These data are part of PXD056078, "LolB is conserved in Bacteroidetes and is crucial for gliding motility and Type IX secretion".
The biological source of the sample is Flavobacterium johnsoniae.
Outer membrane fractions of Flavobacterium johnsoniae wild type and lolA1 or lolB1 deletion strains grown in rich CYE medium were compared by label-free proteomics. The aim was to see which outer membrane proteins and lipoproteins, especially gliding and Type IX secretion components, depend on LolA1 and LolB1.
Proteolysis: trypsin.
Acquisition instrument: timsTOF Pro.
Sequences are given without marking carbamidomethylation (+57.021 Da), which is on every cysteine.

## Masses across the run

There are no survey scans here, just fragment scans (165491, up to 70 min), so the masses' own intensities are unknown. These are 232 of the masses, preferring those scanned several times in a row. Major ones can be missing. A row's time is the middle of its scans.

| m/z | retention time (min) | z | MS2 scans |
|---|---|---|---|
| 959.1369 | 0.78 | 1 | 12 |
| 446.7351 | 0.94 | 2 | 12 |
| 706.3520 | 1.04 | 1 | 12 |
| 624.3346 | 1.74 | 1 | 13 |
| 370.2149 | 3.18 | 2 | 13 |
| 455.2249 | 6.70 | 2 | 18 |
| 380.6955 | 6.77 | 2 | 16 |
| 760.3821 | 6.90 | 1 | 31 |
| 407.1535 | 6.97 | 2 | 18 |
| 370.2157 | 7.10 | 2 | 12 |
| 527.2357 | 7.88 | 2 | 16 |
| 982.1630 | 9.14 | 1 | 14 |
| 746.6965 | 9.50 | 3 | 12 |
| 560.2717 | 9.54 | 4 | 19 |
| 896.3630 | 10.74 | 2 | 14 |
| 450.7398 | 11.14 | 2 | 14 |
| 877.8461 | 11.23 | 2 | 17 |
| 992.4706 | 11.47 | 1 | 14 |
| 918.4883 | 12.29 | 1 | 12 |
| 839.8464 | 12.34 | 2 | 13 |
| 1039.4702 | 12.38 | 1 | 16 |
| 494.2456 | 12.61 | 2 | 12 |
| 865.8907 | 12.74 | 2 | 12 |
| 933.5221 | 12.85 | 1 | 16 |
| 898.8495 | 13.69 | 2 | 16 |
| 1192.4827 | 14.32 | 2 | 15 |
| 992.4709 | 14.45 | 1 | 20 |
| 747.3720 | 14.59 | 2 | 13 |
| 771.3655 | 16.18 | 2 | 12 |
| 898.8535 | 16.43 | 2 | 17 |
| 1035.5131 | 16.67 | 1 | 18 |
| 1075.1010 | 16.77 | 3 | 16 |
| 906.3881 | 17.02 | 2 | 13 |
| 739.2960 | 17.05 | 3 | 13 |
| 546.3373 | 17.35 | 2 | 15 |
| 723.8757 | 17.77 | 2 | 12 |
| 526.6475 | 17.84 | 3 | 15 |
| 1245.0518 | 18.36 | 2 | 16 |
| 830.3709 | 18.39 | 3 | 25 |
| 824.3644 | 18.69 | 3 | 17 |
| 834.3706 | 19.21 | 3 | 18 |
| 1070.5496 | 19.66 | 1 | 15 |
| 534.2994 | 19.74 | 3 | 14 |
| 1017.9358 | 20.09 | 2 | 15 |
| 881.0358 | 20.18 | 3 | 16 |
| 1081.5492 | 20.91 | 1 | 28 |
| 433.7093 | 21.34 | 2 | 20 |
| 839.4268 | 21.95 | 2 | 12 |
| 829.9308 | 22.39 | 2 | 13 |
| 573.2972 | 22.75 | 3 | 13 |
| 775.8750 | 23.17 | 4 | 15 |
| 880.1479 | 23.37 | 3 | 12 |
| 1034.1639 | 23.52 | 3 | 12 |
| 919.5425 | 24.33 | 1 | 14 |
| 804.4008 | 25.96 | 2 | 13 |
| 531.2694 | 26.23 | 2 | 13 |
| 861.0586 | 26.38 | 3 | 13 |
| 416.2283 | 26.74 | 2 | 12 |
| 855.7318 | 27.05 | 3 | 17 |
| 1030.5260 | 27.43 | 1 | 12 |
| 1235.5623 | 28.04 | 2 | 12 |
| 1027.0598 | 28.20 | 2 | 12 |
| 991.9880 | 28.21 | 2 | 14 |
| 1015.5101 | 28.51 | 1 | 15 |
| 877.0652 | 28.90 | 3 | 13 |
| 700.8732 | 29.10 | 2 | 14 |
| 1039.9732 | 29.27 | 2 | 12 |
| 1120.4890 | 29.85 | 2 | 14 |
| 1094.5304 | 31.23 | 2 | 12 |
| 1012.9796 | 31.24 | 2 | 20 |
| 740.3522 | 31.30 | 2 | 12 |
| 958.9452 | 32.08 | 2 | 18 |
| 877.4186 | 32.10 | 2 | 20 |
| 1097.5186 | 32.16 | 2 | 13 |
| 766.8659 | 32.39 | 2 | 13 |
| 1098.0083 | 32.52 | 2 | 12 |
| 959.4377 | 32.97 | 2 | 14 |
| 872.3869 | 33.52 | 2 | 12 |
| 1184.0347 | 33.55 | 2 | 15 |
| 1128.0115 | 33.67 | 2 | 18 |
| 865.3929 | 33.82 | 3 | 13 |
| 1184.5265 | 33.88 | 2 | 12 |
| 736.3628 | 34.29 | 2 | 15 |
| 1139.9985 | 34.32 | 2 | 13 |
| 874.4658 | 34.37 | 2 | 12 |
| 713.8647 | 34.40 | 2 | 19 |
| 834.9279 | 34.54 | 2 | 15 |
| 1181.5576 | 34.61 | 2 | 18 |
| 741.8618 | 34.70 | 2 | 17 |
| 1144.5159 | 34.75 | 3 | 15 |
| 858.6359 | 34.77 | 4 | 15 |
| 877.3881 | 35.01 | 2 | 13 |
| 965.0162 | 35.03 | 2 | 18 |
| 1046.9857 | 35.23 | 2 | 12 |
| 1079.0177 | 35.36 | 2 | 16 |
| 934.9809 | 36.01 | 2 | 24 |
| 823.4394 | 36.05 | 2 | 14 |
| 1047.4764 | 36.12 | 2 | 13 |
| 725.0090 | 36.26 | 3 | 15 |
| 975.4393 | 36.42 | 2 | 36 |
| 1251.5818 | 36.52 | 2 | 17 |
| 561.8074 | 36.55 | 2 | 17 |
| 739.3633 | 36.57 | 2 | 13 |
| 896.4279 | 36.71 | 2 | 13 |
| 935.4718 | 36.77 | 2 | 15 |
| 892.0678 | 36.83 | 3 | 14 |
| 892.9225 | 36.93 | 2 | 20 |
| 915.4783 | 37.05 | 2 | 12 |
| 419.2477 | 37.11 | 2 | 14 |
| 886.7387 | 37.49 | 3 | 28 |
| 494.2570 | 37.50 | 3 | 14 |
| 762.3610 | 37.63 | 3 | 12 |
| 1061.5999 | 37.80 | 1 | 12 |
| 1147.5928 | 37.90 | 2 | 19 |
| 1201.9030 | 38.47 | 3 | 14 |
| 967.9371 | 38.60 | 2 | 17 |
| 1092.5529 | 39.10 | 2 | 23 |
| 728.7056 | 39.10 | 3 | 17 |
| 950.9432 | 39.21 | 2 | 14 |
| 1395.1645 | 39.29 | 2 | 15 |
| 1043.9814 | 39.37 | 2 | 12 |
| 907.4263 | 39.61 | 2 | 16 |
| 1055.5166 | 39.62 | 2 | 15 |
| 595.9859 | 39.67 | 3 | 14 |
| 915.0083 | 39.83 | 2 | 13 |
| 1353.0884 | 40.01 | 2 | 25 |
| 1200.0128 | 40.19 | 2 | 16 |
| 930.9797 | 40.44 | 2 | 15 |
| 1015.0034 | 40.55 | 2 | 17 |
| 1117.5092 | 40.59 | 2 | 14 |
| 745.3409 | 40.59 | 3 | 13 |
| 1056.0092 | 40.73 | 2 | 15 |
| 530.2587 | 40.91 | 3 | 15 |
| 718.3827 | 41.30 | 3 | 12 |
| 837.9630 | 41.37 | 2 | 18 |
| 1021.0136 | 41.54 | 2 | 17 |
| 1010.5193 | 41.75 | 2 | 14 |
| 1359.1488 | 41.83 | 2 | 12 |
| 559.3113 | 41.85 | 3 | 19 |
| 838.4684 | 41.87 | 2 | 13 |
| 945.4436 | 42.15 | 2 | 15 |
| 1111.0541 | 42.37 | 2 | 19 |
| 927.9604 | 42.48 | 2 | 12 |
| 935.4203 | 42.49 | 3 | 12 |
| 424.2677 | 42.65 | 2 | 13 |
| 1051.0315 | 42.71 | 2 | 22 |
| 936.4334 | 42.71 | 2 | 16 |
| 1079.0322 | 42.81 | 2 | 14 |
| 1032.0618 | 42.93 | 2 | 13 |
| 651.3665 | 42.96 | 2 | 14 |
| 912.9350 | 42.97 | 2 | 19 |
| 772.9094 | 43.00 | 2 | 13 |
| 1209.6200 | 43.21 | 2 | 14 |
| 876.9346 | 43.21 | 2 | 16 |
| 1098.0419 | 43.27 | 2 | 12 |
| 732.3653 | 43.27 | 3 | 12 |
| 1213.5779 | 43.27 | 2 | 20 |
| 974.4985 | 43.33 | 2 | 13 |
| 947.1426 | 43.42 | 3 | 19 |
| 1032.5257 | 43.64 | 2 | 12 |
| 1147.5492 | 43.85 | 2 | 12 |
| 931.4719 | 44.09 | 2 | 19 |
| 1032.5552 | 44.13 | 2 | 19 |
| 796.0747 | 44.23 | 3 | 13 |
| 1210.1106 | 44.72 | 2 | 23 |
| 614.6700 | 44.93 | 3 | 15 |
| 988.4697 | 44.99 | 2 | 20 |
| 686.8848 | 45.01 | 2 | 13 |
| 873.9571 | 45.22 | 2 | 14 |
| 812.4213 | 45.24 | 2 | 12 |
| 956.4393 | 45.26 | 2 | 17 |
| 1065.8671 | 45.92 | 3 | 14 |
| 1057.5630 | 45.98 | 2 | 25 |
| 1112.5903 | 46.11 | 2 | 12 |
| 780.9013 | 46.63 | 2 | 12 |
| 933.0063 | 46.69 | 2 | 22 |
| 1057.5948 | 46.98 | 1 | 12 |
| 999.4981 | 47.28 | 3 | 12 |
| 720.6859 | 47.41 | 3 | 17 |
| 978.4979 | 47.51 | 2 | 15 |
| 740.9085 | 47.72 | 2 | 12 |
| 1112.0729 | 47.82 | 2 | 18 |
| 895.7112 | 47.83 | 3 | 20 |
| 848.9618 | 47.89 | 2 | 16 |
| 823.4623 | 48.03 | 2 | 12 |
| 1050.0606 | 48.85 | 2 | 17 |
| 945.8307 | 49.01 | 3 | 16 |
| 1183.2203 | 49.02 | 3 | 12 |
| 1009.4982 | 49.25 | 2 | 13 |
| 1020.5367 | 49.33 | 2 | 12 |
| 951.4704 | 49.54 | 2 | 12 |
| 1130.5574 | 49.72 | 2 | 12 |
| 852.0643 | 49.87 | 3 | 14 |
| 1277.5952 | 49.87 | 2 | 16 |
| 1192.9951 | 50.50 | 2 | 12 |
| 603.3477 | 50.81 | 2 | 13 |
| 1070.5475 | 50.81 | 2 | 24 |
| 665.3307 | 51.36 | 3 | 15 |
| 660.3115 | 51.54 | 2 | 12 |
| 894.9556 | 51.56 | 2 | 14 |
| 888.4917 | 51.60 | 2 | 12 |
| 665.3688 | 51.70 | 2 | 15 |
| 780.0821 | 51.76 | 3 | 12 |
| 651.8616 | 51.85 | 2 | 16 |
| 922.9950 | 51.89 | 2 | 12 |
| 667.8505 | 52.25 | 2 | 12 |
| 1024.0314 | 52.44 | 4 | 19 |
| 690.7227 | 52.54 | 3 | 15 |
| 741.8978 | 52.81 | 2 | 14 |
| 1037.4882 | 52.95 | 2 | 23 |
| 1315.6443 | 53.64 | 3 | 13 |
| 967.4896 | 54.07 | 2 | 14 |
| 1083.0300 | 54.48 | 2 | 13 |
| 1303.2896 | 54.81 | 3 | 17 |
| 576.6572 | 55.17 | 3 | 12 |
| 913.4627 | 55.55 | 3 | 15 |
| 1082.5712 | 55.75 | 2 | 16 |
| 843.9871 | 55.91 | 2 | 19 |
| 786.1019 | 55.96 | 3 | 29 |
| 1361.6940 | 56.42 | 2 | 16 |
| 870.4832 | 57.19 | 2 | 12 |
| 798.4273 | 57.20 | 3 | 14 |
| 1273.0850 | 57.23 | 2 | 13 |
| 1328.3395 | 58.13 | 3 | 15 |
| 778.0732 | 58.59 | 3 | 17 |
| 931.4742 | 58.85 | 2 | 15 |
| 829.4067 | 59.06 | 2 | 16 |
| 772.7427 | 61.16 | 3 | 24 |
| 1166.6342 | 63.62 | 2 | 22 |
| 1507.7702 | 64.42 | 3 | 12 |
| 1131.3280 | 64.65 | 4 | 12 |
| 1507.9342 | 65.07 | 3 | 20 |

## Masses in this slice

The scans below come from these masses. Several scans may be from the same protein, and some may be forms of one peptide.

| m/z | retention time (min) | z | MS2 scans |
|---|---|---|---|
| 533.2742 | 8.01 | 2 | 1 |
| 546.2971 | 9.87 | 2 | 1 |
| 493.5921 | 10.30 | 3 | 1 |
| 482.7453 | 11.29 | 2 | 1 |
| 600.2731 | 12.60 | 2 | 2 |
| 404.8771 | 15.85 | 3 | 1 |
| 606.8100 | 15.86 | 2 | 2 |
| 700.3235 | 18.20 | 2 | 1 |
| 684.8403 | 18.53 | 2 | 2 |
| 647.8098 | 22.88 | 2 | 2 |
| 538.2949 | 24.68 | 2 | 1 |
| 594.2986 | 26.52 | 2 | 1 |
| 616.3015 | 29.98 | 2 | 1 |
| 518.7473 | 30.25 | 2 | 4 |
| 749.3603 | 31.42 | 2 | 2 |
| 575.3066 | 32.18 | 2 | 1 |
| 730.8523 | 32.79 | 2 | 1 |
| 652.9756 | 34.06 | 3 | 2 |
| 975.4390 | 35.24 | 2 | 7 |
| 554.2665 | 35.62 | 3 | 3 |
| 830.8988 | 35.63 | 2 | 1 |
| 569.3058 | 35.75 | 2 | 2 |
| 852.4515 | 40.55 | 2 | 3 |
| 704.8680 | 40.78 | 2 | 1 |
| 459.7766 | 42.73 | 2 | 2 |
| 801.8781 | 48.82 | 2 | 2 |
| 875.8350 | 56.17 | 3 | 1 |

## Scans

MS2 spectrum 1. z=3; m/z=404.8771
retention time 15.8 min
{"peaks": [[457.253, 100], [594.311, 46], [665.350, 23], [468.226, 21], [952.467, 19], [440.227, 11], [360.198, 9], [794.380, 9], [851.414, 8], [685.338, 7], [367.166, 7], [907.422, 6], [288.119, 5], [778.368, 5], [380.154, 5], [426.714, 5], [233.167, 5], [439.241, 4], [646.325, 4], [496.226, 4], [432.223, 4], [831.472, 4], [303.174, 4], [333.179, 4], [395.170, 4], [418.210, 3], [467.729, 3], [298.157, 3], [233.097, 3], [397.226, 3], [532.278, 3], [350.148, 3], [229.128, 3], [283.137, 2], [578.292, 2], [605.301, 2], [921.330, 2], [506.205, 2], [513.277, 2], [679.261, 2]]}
Fragment annotation: y3+ +NAR = 360.198, y4+ +P = 457.253, y4++ = 229.128, y5+ +H = 594.311, y6+ +A = 665.350, y6++ = 333.179, y8+ +GE = 851.414, y9+ +T = 952.467, y4-H2O+ = 439.241, y4-NH3+ = 440.227, y9-H2O++ = 467.729, y9-NH3++ = 468.226, b8-H2O++ = 418.210, a2+ = 233.167, int. TGE = 288.119, int. GEAH = 395.170
Rank 1: FLTGEAHPNAR - 0.99

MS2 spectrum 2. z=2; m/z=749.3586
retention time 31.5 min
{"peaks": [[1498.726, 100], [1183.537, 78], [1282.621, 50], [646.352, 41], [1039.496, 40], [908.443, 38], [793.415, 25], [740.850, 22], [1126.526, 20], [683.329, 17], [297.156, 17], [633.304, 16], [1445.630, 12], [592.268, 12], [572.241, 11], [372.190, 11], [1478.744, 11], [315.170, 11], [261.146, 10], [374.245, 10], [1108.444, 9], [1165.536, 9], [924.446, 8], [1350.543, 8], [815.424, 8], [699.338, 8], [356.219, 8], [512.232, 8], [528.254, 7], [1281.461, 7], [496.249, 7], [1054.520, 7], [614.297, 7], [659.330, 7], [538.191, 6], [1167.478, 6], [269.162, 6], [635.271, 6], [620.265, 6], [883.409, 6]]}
Fragment annotation: y3+ +LNK = 374.245, y7+ = 646.352, y8+ +F = 793.415, y9+ +D = 908.443, y10+ +M = 1039.496, y11+ +S = 1126.526, y12+ +G = 1183.537, y12++ = 592.268, y13+ +V = 1282.621, b3+ +NTV = 315.170, b4+ +G = 372.190, y12-H2O+ = 1165.536, y13-NH3++ = 633.304, y14-H2O++ = 683.329, b3-H2O+ = 297.156, b6-H2O+ = 572.241, precursor-NH3++ = 740.850
Rank 1: NTVGSMDFGGSALNK - 0.99

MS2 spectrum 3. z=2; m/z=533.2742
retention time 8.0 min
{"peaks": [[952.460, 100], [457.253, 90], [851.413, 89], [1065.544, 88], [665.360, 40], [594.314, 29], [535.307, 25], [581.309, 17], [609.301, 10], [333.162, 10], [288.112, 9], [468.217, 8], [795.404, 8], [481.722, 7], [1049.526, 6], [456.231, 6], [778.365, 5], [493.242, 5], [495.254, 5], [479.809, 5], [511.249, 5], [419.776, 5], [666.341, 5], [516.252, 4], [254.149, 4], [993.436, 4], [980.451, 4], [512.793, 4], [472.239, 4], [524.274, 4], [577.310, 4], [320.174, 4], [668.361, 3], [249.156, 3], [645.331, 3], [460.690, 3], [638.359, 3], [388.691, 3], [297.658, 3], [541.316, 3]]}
Relative to scan 1, this peptide measures about 147.08 Da lighter. The peaks in common include scan 1's y4+, y5+, y6+, y8+ and y9+.
Fragment annotation: y4+ = 457.253, y5+ +H = 594.314, y5++ = 297.658, y6+ +A = 665.360, y8+ +GE = 851.413, y9+ +T = 952.460, b5+ = 472.239, b6+ +H = 609.301, y7-H2O++ = 388.691, y9-NH3++ = 468.217, b3-H2O+ = 254.149, a6+ = 581.309, precursor-H2O++ = 524.274, precursor+ = 1065.544
Rank 1: LTGEAHPNAR - 0.99

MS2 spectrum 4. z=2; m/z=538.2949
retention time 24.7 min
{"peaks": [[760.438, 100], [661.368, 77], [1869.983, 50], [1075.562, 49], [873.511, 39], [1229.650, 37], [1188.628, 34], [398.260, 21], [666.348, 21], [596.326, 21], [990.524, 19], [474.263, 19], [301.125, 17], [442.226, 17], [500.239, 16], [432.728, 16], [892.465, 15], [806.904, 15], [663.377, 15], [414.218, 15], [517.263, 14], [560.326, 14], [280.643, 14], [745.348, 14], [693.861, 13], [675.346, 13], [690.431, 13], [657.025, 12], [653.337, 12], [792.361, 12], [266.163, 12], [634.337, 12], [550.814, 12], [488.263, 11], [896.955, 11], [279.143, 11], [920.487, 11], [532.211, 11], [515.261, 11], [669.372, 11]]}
Fragment annotation: y4+ = 560.326, y5+ +T = 661.368, y6+ +V = 760.438, y7+ +L = 873.511, int. TYHL = 515.261
Rank 1: SDLVTYHLK - 0.80

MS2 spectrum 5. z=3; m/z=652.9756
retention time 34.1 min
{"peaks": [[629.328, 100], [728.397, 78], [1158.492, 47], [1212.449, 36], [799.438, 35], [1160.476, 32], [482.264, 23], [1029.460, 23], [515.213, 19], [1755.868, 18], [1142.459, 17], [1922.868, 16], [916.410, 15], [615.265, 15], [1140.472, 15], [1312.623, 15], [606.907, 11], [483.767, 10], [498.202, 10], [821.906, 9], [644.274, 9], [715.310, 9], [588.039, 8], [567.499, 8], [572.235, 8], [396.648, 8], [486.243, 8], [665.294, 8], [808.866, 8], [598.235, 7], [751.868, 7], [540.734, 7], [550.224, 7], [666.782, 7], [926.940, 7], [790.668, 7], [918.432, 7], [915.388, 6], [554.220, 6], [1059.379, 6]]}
Fragment annotation: y4+ = 482.264, y5+ +F = 629.328, y6+ +V = 728.397, y7+ +A = 799.438, y15+ = 1755.868, b6+ = 715.310, b8+ +EA = 915.388, b9++ +N = 515.213, b10+ +E = 1158.492, b11++ +A = 615.265, b10-H2O+ = 1140.472
Rank 1: NSNVHYEANEAVFSFTK - 0.99

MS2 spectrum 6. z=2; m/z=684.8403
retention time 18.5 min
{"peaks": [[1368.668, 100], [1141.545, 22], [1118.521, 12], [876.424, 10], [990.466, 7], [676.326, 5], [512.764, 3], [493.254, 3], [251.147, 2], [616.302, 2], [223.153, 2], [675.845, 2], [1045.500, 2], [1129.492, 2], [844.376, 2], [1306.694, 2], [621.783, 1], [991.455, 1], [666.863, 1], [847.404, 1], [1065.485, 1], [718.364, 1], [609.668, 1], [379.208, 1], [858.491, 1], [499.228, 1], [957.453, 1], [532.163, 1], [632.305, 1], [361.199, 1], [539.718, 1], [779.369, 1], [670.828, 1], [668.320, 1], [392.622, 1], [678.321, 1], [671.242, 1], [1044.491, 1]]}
Fragment annotation: y6+ = 779.369, y7+ +P = 876.424, y8+ +N = 990.466, y9+ +Q = 1118.521, y10++ +I = 616.302, b2+ +HI = 251.147, b3+ +Q = 379.208, b4+ +N = 493.254, b6+ +PQ = 718.364, b7+ +E = 847.404, b3-H2O+ = 361.199, a2+ = 223.153, precursor-NH3++ = 676.326, precursor+ = 1368.668
Rank 1: HIQNPQEFAER - 0.99

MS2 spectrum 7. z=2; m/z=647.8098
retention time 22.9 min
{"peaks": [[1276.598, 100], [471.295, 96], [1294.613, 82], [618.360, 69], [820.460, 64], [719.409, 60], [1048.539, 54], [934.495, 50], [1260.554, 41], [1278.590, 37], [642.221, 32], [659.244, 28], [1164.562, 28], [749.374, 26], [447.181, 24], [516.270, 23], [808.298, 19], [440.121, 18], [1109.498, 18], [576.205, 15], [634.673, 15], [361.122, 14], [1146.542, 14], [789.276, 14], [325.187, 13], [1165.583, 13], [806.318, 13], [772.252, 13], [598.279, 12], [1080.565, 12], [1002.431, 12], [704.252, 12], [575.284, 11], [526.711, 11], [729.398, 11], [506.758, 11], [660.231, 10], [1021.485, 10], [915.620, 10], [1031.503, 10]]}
Fragment annotation: y4+ = 471.295, y5+ +F = 618.360, y6+ +T = 719.409, y7+ +T = 820.460, y8+ +N = 934.495, y9+ +N = 1048.539, b3+ +MDN = 361.122, b5+ +NT = 576.205, y9-NH3+ = 1031.503, y9-NH3++ = 516.270, y10-NH3+ = 1146.542, b6-H2O+ = 659.244, b6-NH3+ = 660.231, b7-H2O+ = 806.318, b9-H2O+ = 1002.431, precursor+ = 1294.613, int. PVQ = 325.187
Rank 1: MDNNTTFPVQK - 0.99

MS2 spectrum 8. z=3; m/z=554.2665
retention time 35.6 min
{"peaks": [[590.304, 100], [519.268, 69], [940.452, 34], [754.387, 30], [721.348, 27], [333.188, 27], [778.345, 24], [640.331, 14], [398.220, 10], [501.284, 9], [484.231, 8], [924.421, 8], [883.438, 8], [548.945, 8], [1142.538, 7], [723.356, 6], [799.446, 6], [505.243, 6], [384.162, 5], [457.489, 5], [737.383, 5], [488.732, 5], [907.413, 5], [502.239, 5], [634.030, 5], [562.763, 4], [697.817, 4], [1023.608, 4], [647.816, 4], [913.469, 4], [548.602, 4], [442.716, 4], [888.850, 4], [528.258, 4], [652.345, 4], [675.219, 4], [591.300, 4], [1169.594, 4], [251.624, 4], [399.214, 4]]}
Fragment annotation: y3+ +GTR = 333.188, y4+ +W = 519.268, y5+ +A = 590.304, y6+ +M = 721.348, y8+ +EG = 907.413, b3+ +IHF = 398.220, b6+ +IEN = 754.387, b7+ +E = 883.438, b8+ +G = 940.452, b10+ +MA = 1142.538, y4-NH3+ = 502.239, y4-NH3++ = 251.624, b10-H2O++ = 562.763, precursor-NH3+++ = 548.602
Rank 1: IHFIENEGMAWGTR - 0.99

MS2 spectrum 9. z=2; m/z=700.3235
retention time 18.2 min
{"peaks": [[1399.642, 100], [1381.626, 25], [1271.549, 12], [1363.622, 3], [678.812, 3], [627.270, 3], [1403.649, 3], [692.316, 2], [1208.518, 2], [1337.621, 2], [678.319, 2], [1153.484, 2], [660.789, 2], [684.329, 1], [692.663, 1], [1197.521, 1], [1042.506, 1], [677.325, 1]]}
Fragment annotation: nothing assigned
Rank 1: no reliable match

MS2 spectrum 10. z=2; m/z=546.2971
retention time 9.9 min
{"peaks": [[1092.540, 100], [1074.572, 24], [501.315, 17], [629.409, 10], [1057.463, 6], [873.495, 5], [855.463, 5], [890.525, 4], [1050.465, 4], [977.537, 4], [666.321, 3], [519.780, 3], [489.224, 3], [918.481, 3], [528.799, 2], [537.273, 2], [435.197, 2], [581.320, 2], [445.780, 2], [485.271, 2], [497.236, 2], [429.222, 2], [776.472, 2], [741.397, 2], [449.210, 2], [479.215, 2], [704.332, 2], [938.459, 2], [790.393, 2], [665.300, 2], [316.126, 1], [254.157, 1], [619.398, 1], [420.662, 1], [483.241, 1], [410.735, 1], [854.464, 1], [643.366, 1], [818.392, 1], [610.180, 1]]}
Fragment annotation: nothing assigned
Rank 1: no reliable match

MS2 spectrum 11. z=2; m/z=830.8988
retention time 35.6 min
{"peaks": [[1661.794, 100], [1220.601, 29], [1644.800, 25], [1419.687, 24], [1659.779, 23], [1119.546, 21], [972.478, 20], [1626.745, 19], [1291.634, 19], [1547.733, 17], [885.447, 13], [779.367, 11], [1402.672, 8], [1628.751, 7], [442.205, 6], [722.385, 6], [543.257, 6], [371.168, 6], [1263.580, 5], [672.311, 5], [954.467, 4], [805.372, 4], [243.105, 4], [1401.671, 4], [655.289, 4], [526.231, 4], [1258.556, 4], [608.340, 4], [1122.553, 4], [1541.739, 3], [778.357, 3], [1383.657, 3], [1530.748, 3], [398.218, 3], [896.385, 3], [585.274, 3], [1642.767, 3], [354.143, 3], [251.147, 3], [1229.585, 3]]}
Fragment annotation: y7+ = 778.357, y11+ = 1263.580, y13+ +HF = 1547.733, b2+ +IH = 251.147, b3+ +F = 398.218
Rank 1: IHFIENEGMAWGTR - 0.90
Probably mixed in: NQQATFSYNGFSGIK [z=2] - b3+ = 371.168, b4+ = 442.205, y6+ = 608.340, y7+ = 722.385, y8+ = 885.447, y9+ = 972.478, y10+ = 1119.546, y12+ = 1291.634, y13+ = 1419.687

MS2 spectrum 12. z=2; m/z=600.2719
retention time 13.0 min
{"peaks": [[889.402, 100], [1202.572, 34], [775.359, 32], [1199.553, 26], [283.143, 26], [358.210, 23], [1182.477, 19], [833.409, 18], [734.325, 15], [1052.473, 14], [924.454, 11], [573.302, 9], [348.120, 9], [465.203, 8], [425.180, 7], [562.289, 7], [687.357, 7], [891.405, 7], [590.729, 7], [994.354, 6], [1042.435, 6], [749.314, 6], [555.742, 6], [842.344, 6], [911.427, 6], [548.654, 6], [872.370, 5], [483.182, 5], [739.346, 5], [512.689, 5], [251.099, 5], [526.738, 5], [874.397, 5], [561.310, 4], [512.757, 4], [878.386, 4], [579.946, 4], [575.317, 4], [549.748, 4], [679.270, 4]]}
Fragment annotation: y3+ +PNK = 358.210, y5+ +NT = 573.302, y7+ +SD = 775.359, y8+ +N = 889.402, y9+ +Y = 1052.473, y9++ = 526.738, b3+ +FYN = 425.180, b7+ = 842.344, y8-NH3+ = 872.370, a2+ = 283.143
Rank 1: FYNSDNTPNK - 0.99

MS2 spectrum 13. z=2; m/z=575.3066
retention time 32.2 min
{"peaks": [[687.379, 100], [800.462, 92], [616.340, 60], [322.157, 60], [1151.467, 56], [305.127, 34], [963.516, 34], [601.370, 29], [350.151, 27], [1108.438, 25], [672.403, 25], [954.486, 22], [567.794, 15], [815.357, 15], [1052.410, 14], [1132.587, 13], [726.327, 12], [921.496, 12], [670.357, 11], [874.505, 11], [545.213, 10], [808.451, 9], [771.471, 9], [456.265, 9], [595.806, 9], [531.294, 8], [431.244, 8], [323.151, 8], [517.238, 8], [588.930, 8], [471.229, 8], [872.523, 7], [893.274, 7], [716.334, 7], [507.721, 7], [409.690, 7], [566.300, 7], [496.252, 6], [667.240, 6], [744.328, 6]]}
Fragment annotation: y6+ = 616.340, y7+ +A = 687.379, y8+ +I = 800.462, y9+ +Y = 963.516, b2+ +WY = 350.151, y7-NH3+ = 670.357, a2+ = 322.157, precursor-H2O++ = 566.300
Rank 1: WYIAGVNAQK - 0.90

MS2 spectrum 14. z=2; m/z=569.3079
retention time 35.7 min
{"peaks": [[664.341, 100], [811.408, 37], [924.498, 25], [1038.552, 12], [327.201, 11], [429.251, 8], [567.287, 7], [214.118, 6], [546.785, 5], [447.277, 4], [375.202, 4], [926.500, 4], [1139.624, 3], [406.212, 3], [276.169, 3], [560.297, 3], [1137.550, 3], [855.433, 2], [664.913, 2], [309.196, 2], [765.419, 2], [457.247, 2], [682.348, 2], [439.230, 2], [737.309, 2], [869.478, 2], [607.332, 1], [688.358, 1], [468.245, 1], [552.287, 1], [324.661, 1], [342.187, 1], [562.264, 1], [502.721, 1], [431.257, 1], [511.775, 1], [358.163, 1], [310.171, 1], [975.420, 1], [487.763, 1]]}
Fragment annotation: y2+ +TR = 276.169, y3+ +Y = 439.230, y4+ +Q = 567.287, y5+ +P = 664.341, y6+ +F = 811.408, y6++ = 406.212, y7+ +L = 924.498, y8+ +N = 1038.552, b2+ +VN = 214.118, b3+ +L = 327.201, b3-H2O+ = 309.196, b3-NH3+ = 310.171, b4-NH3+ = 457.247, b6-NH3+ = 682.348, precursor-H2O++ = 560.297, int. NLF = 375.202
Rank 1: VNLFPQYTR - 0.99

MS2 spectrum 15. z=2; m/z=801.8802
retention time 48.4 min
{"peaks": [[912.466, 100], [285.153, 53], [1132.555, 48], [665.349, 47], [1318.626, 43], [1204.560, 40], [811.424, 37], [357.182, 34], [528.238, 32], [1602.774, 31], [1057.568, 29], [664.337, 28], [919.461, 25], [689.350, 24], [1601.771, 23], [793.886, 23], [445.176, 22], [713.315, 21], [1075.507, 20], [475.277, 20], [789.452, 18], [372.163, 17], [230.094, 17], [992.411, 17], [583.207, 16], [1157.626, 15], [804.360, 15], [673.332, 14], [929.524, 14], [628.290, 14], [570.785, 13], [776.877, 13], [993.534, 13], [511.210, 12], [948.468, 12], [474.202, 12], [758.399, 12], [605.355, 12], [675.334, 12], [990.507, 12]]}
Fragment annotation: y5+ = 664.337, y6+ +F = 811.424, y7+ +T = 912.466, y8+ +Y = 1075.507, y9+ +G = 1132.555, y11+ +GE = 1318.626, b3+ +NGI = 285.153, b6+ +GEG = 528.238, b6-NH3+ = 511.210
Rank 1: NGIGEGYTFPCLFK - 0.75; or NGLGEGYTFPCLFK - 0.15

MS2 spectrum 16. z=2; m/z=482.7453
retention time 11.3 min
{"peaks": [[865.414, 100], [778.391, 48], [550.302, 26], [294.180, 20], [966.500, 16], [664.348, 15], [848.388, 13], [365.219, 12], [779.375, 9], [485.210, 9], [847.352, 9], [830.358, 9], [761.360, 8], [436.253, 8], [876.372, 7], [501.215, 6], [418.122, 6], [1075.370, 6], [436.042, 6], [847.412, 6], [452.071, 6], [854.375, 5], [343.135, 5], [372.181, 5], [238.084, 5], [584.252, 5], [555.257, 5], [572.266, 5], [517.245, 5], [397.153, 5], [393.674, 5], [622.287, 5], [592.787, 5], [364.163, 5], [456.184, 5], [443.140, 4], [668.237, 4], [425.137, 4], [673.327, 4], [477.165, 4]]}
Fragment annotation: y2+ +FK = 294.180, y3+ +A = 365.219, y4+ +A = 436.253, y5+ +N = 550.302, y6+ +N = 664.348, y7+ +N = 778.391, y8+ +S = 865.414, y7-NH3+ = 761.360, y8-H2O+ = 847.412, y8-NH3+ = 848.388, int. NNN = 343.135
Rank 1: VSNNNAAFK - 0.99

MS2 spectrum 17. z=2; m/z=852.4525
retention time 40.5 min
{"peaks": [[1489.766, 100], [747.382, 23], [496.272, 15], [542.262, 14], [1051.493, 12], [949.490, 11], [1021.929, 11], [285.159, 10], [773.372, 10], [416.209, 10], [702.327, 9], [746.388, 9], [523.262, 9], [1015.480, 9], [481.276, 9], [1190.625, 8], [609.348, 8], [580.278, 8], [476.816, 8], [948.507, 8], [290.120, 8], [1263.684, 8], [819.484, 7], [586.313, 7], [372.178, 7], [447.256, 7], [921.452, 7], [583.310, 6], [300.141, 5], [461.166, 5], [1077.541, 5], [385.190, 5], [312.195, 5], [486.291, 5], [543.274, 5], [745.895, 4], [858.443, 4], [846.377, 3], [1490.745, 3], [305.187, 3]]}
Fragment annotation: y3+ +ASK = 305.187, y5+ +AA = 447.256, y10+ = 948.507, y11+ +E = 1077.541, y12+ +I = 1190.625, y15+ +PMA = 1489.766, b3+ +TIP = 312.195, b6-H2O+ = 609.348, int. PMA = 300.141, int. IEE = 372.178
Rank 1: TIPMAIEESSVVAAASK - 0.90

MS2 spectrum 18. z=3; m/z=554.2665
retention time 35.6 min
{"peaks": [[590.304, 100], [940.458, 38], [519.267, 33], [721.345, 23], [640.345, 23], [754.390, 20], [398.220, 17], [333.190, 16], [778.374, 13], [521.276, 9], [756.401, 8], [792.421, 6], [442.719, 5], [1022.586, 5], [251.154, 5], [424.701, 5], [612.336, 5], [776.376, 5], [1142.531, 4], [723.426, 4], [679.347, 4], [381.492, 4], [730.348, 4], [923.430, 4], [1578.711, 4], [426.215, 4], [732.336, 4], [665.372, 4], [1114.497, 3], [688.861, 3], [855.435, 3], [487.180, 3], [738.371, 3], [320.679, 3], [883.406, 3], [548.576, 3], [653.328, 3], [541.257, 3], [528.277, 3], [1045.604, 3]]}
The same precursor as scan 8 and at about the same time. The peaks in common include scan 8's b3+, b6+, b8+, b10+, y3+, y4+, y5+ and y6+.
Fragment annotation: y3+ +GTR = 333.190, y4+ +W = 519.267, y5+ +A = 590.304, y6+ +M = 721.345, y7+ +G = 778.374, b2+ +IH = 251.154, b3+ +F = 398.220, b5+ +IE = 640.345, b5++ = 320.679, b6+ +N = 754.390, b8+ +EG = 940.458, b10+ +MA = 1142.531, b8-NH3+ = 923.430
Rank 1: IHFIENEGMAWGTR - 0.99

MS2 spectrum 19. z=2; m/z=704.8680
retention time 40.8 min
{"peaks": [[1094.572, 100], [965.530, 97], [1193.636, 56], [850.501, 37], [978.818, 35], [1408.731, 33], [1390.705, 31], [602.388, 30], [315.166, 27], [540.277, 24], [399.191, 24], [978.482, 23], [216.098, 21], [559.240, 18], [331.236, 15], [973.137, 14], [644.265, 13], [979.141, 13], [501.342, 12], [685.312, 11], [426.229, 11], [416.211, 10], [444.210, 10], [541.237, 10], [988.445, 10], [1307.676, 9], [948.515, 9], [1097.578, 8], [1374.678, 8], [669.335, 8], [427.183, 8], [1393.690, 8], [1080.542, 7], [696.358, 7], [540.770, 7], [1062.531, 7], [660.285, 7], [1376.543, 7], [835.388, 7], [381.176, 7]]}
Fragment annotation: y3+ +ALK = 331.236, y5+ +GL = 501.342, y6+ +T = 602.388, y8+ +FT = 850.501, y9+ +D = 965.530, y10+ +E = 1094.572, y11+ +V = 1193.636, y12+ +N = 1307.676, b2+ +TN = 216.098, b3+ +V = 315.166, b4+ +E = 444.210, b5+ +D = 559.240, y9-NH3+ = 948.515, b4-NH3+ = 427.183, a4+ = 416.211, precursor-NH3++ = 696.358, precursor+ = 1408.731
Rank 1: TNVEDFTTGLALK - 0.99

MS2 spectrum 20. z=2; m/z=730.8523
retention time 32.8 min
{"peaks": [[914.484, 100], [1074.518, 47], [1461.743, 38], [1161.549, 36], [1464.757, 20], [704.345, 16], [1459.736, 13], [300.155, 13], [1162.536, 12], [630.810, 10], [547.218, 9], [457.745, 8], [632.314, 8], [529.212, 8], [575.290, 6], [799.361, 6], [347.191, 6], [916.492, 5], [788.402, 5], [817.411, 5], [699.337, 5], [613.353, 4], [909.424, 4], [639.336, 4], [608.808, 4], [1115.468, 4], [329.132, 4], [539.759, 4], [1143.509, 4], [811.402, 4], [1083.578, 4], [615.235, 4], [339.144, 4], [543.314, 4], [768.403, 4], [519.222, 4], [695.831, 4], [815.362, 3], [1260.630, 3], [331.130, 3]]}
Fragment annotation: y3+ +AEK = 347.191, y6+ +EDL = 704.345, y8+ +PI = 914.484, y8++ = 457.745, y9+ +C = 1074.518, y10+ +S = 1161.549, y11++ +V = 630.810, b3+ +AEV = 300.155, b5+ +SC = 547.218, b5-H2O+ = 529.212, a5+ = 519.222, int. PIEDLA = 639.336
Rank 1: AEVSCPIEDLAEK - 0.99

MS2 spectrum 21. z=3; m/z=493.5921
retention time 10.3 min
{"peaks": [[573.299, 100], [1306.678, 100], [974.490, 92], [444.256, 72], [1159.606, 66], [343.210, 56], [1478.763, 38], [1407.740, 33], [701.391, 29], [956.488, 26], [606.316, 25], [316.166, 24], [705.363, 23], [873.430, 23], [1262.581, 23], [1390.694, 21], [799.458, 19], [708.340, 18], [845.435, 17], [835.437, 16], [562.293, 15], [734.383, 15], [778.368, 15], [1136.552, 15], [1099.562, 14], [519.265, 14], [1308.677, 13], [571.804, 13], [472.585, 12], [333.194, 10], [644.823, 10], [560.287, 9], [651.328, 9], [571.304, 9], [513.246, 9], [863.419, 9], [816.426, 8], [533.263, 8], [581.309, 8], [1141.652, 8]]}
Fragment annotation: nothing assigned
Rank 1: not identified

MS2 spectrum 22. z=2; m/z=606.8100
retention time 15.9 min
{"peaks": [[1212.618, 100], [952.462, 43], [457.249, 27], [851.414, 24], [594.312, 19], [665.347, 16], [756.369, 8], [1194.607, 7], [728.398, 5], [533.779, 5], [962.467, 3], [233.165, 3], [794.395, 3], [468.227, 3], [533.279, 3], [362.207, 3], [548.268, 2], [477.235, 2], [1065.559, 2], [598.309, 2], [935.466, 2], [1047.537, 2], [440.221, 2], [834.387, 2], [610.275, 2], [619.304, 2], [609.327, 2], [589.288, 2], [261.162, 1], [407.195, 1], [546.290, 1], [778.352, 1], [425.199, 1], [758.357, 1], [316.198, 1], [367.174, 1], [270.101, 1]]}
The same neutral mass as scan 1, in a different charge state and at about the same time. Recurring here: scan 1's y4+, y5+, y6+, y8+ and y9+.
Fragment annotation: y4+ = 457.249, y5+ +H = 594.312, y6+ +A = 665.347, y7+ +E = 794.395, y8+ +G = 851.414, y9+ +T = 952.462, y10+ +L = 1065.559, y10++ = 533.279, b2+ +FL = 261.162, b3+ +T = 362.207, b5+ +GE = 548.268, b6+ +A = 619.304, b7+ +H = 756.369, y4-NH3+ = 440.221, y8-NH3+ = 834.387, y9-NH3++ = 468.227, y10-H2O+ = 1047.537, a2+ = 233.165, precursor+ = 1212.618
Rank 1: FLTGEAHPNAR - 0.99

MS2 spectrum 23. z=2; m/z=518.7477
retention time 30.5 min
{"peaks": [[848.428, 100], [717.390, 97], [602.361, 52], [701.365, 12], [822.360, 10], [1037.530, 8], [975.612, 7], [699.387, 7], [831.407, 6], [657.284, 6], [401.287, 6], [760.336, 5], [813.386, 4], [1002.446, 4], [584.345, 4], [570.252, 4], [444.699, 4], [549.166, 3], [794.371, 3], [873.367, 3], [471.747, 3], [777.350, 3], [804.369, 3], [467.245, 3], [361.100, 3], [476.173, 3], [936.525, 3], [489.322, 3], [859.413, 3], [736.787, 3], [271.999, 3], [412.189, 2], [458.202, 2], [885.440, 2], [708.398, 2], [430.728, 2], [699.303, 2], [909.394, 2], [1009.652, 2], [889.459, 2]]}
Fragment annotation: y3+ +IIR = 401.287, y5+ +NS = 602.361, y6+ +D = 717.390, y7+ +M = 848.428, y5-H2O+ = 584.345, y6-H2O+ = 699.387, y7-NH3+ = 831.407
Rank 1: GMMDNSIIR - 0.99

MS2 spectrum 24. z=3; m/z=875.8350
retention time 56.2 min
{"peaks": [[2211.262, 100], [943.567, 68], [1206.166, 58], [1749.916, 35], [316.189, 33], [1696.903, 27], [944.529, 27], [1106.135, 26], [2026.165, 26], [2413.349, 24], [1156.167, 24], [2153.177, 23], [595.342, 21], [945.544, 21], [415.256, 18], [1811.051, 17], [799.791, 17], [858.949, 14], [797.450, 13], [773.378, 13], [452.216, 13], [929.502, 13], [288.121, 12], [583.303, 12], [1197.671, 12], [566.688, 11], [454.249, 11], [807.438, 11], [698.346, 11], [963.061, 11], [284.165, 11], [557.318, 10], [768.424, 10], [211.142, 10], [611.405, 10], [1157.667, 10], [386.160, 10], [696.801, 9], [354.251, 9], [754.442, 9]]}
Fragment annotation: y8+ = 943.567, y16+ = 1811.051, y20+ = 2211.262, y20++ = 1106.135, y22++ +TV = 1206.166, b3+ +TIT = 316.189, b4+ +V = 415.256, b9+ = 929.502, y3-H2O+ = 354.251, y22-NH3++ = 1197.671, b6-H2O+ = 583.303, b8-H2O+ = 797.450, int. GET = 288.121
Rank 1: TITVGETLNPIVETTIPFDLVKPK - 0.90

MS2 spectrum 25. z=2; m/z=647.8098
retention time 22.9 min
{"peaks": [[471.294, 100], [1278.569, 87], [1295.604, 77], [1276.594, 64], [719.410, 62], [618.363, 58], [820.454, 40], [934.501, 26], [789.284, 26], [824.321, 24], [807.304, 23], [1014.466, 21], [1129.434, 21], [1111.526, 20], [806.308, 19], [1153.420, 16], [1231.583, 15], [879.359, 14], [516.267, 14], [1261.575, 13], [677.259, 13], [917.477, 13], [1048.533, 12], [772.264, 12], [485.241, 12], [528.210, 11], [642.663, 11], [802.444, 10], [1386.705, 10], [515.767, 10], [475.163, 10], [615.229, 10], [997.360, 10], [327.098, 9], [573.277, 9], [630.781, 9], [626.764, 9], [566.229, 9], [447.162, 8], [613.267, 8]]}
Same precursor as scan 7 and at about the same time. Shared peaks include that scan's y4+, y5+, y6+, y7+, y8+ and y9+.
Fragment annotation: y4+ = 471.294, y5+ +F = 618.363, y6+ +T = 719.410, y7+ +T = 820.454, y8+ +N = 934.501, y9+ +N = 1048.533, b4+ = 475.163, b6+ +TT = 677.259, b7+ +F = 824.321, y7-H2O+ = 802.444, y8-NH3+ = 917.477, y9-H2O++ = 515.767, y9-NH3++ = 516.267, y10-H2O++ = 573.277, b7-H2O+ = 806.308, b7-NH3+ = 807.304
Rank 1: MDNNTTFPVQK - 0.99

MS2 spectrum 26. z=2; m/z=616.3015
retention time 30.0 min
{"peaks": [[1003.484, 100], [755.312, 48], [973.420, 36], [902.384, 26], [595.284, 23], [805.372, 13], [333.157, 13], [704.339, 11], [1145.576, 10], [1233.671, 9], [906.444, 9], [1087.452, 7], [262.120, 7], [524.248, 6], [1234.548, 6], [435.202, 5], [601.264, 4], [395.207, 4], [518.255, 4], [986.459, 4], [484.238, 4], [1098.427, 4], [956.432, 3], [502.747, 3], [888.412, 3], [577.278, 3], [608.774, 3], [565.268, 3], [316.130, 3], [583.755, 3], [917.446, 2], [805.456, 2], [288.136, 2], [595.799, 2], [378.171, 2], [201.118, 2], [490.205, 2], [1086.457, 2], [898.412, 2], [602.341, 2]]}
Fragment annotation: y4+ = 518.255, y5+ +W = 704.339, y6+ +T = 805.372, y7+ +T = 906.444, y8+ +P = 1003.484, y7-H2O+ = 888.412, y8-NH3+ = 986.459, int. PTTWD = 601.264
Rank 1: EVPTTWDEVR - 0.99

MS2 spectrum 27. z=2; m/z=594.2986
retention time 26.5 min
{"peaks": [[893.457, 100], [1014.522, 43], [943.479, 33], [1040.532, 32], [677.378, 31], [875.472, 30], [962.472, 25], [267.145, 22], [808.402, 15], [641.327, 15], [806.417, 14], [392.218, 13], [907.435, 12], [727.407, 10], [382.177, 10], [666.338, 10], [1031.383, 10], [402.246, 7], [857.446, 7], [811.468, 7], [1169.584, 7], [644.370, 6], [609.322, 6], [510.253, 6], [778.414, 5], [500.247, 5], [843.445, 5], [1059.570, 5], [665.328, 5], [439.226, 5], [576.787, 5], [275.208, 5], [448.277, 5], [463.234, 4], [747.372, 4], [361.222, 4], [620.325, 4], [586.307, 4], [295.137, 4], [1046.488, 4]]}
Fragment annotation: y4+ = 448.277, y6+ +TQ = 677.378, y7+ +E = 806.417, y8+ +S = 893.457, y9+ +F = 1040.532, b3+ +FFS = 382.177, a2+ = 267.145
Rank 1: FFSETQSITK - 0.99

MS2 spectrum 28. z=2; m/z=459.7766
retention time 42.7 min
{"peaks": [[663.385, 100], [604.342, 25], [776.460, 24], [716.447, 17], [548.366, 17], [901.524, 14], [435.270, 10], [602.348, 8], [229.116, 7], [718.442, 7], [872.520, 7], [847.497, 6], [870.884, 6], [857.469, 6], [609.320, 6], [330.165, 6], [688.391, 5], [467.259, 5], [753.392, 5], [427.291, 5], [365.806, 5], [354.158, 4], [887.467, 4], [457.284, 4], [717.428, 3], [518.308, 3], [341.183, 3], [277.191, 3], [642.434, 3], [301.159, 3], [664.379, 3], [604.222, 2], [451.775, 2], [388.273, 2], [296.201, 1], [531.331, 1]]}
Fragment annotation: y3+ +IFR = 435.270, y4+ +L = 548.366, y5+ +D = 663.385, y6+ +I = 776.460, y7+ +A = 847.497, y4-NH3+ = 531.331, int. ID = 229.116
Rank 1: AAIDLIFR - 0.50; or AAIDIIFR - 0.50

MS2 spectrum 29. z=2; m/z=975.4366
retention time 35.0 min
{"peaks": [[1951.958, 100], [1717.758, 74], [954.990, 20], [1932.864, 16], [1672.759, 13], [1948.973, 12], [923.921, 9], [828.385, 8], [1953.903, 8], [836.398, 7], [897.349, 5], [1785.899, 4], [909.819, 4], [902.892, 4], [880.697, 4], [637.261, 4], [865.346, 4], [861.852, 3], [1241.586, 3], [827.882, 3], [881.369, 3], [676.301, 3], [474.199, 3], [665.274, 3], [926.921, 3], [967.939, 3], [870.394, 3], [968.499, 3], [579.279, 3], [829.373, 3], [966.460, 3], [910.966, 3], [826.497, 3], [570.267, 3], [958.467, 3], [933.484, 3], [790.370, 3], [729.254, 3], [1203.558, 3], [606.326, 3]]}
Fragment annotation: y6+ = 676.301, y11+ = 1241.586, y15+ = 1717.758, b8+ = 897.349, int. PSYETS = 665.274
Rank 1: TMPSYETSYTLDEPMGK - 0.90

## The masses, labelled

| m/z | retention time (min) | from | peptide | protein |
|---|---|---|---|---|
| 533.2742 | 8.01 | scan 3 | LTGEAHPNAR | Protein tas (A5FLP8) |
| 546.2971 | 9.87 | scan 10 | unassigned | - |
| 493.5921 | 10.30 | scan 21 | unassigned | - |
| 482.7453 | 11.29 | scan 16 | VSNNNAAFK | Candidate alpha-glycosidase Glycoside hydrolase family 97 (A5FD29) |
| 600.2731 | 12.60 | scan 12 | FYNSDNTPNK | Candidate alpha-glycosidase Glycoside hydrolase family 97 (A5FD29) |
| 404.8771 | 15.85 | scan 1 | FLTGEAHPNAR | Protein tas (A5FLP8) |
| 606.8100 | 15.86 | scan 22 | FLTGEAHPNAR | Protein tas (A5FLP8) |
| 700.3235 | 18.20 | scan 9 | unassigned | - |
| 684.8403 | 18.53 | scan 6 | HIQNPQEFAER | 3-hydroxy-3-methylglutaryl coenzyme A reductase (A0A1M5GR14) |
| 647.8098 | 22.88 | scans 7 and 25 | MDNNTTFPVQK | Candidate alpha-glycosidase Glycoside hydrolase family 97 (A5FD29) |
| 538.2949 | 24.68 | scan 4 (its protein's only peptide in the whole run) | SDLVTYHLK (uncertain) | Import component protein (A0A1M6ZUU1), if the peptide is right (rests on one peptide) |
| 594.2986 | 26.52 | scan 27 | FFSETQSITK | 3-hydroxy-3-methylglutaryl coenzyme A reductase (A0A1M5GR14) |
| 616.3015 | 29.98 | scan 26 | EVPTTWDEVR | Candidate alpha-glycosidase Glycoside hydrolase family 97 (A5FD29) |
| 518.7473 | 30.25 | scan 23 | GMMDNSIIR | Candidate alpha-glycosidase Glycoside hydrolase family 97 (A5FD29) |
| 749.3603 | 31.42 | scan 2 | NTVGSMDFGGSALNK | Candidate alpha-glycosidase Glycoside hydrolase family 97 (A5FD29) |
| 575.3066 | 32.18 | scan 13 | WYIAGVNAQK | Candidate alpha-glycosidase Glycoside hydrolase family 97 (A5FD29) |
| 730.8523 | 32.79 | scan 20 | AEVSCPIEDLAEK | 3-hydroxy-3-methylglutaryl coenzyme A reductase (A0A1M5GR14) |
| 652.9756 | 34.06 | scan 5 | NSNVHYEANEAVFSFTK | Candidate alpha-glycosidase Glycoside hydrolase family 97 (A5FD29) |
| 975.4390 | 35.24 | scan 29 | TMPSYETSYTLDEPMGK | Candidate alpha-glycosidase Glycoside hydrolase family 97 (A5FD29) |
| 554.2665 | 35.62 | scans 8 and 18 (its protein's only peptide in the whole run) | IHFIENEGMAWGTR | lspA (rests on one peptide) |
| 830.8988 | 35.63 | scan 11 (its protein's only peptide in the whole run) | IHFIENEGMAWGTR | lspA (rests on one peptide) |
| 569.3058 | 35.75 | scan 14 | VNLFPQYTR | Protein tas (A5FLP8) |
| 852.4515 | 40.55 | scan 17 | TIPMAIEESSVVAAASK | 3-hydroxy-3-methylglutaryl coenzyme A reductase (A0A1M5GR14) |
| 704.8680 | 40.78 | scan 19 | TNVEDFTTGLALK | Candidate alpha-glycosidase Glycoside hydrolase family 97 (A5FD29) |
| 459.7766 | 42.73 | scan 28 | AAIDLIFR (I or L uncertain) | Candidate alpha-glycosidase Glycoside hydrolase family 97 (A5FD29) |
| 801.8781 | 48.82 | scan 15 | NGIGEGYTFPCLFK (I or L uncertain) | Candidate alpha-glycosidase Glycoside hydrolase family 97 (A5FD29) |
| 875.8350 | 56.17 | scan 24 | TITVGETLNPIVETTIPFDLVKPK | Candidate alpha-glycosidase Glycoside hydrolase family 97 (A5FD29) |

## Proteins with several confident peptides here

- Scans 1, 3, 14 and 22: 3 peptides of Protein tas (Fjoh_0830, A5FLP8). These scans cover residues 244-263 of its 345 residues.
- Scans 2, 5, 7, 12, 13, 15, 16, 19, 23, 24, 25, 26, 28 and 29: 13 peptides of Candidate alpha-glycosidase Glycoside hydrolase family 97 (Fjoh_3873, A5FD29). These scans cover residues 62-74, 93-109, 113-129, 173-203, 264-287, 307-317, 379-387, 484-508, 553-562 and 582-591 of its 647 residues.
- Scans 6, 17, 20 and 27: 4 peptides of 3-hydroxy-3-methylglutaryl coenzyme A reductase (SAMN05444388_101523, A0A1M5GR14). These scans cover residues 78-94, 140-149 and 236-259 of its 437 residues.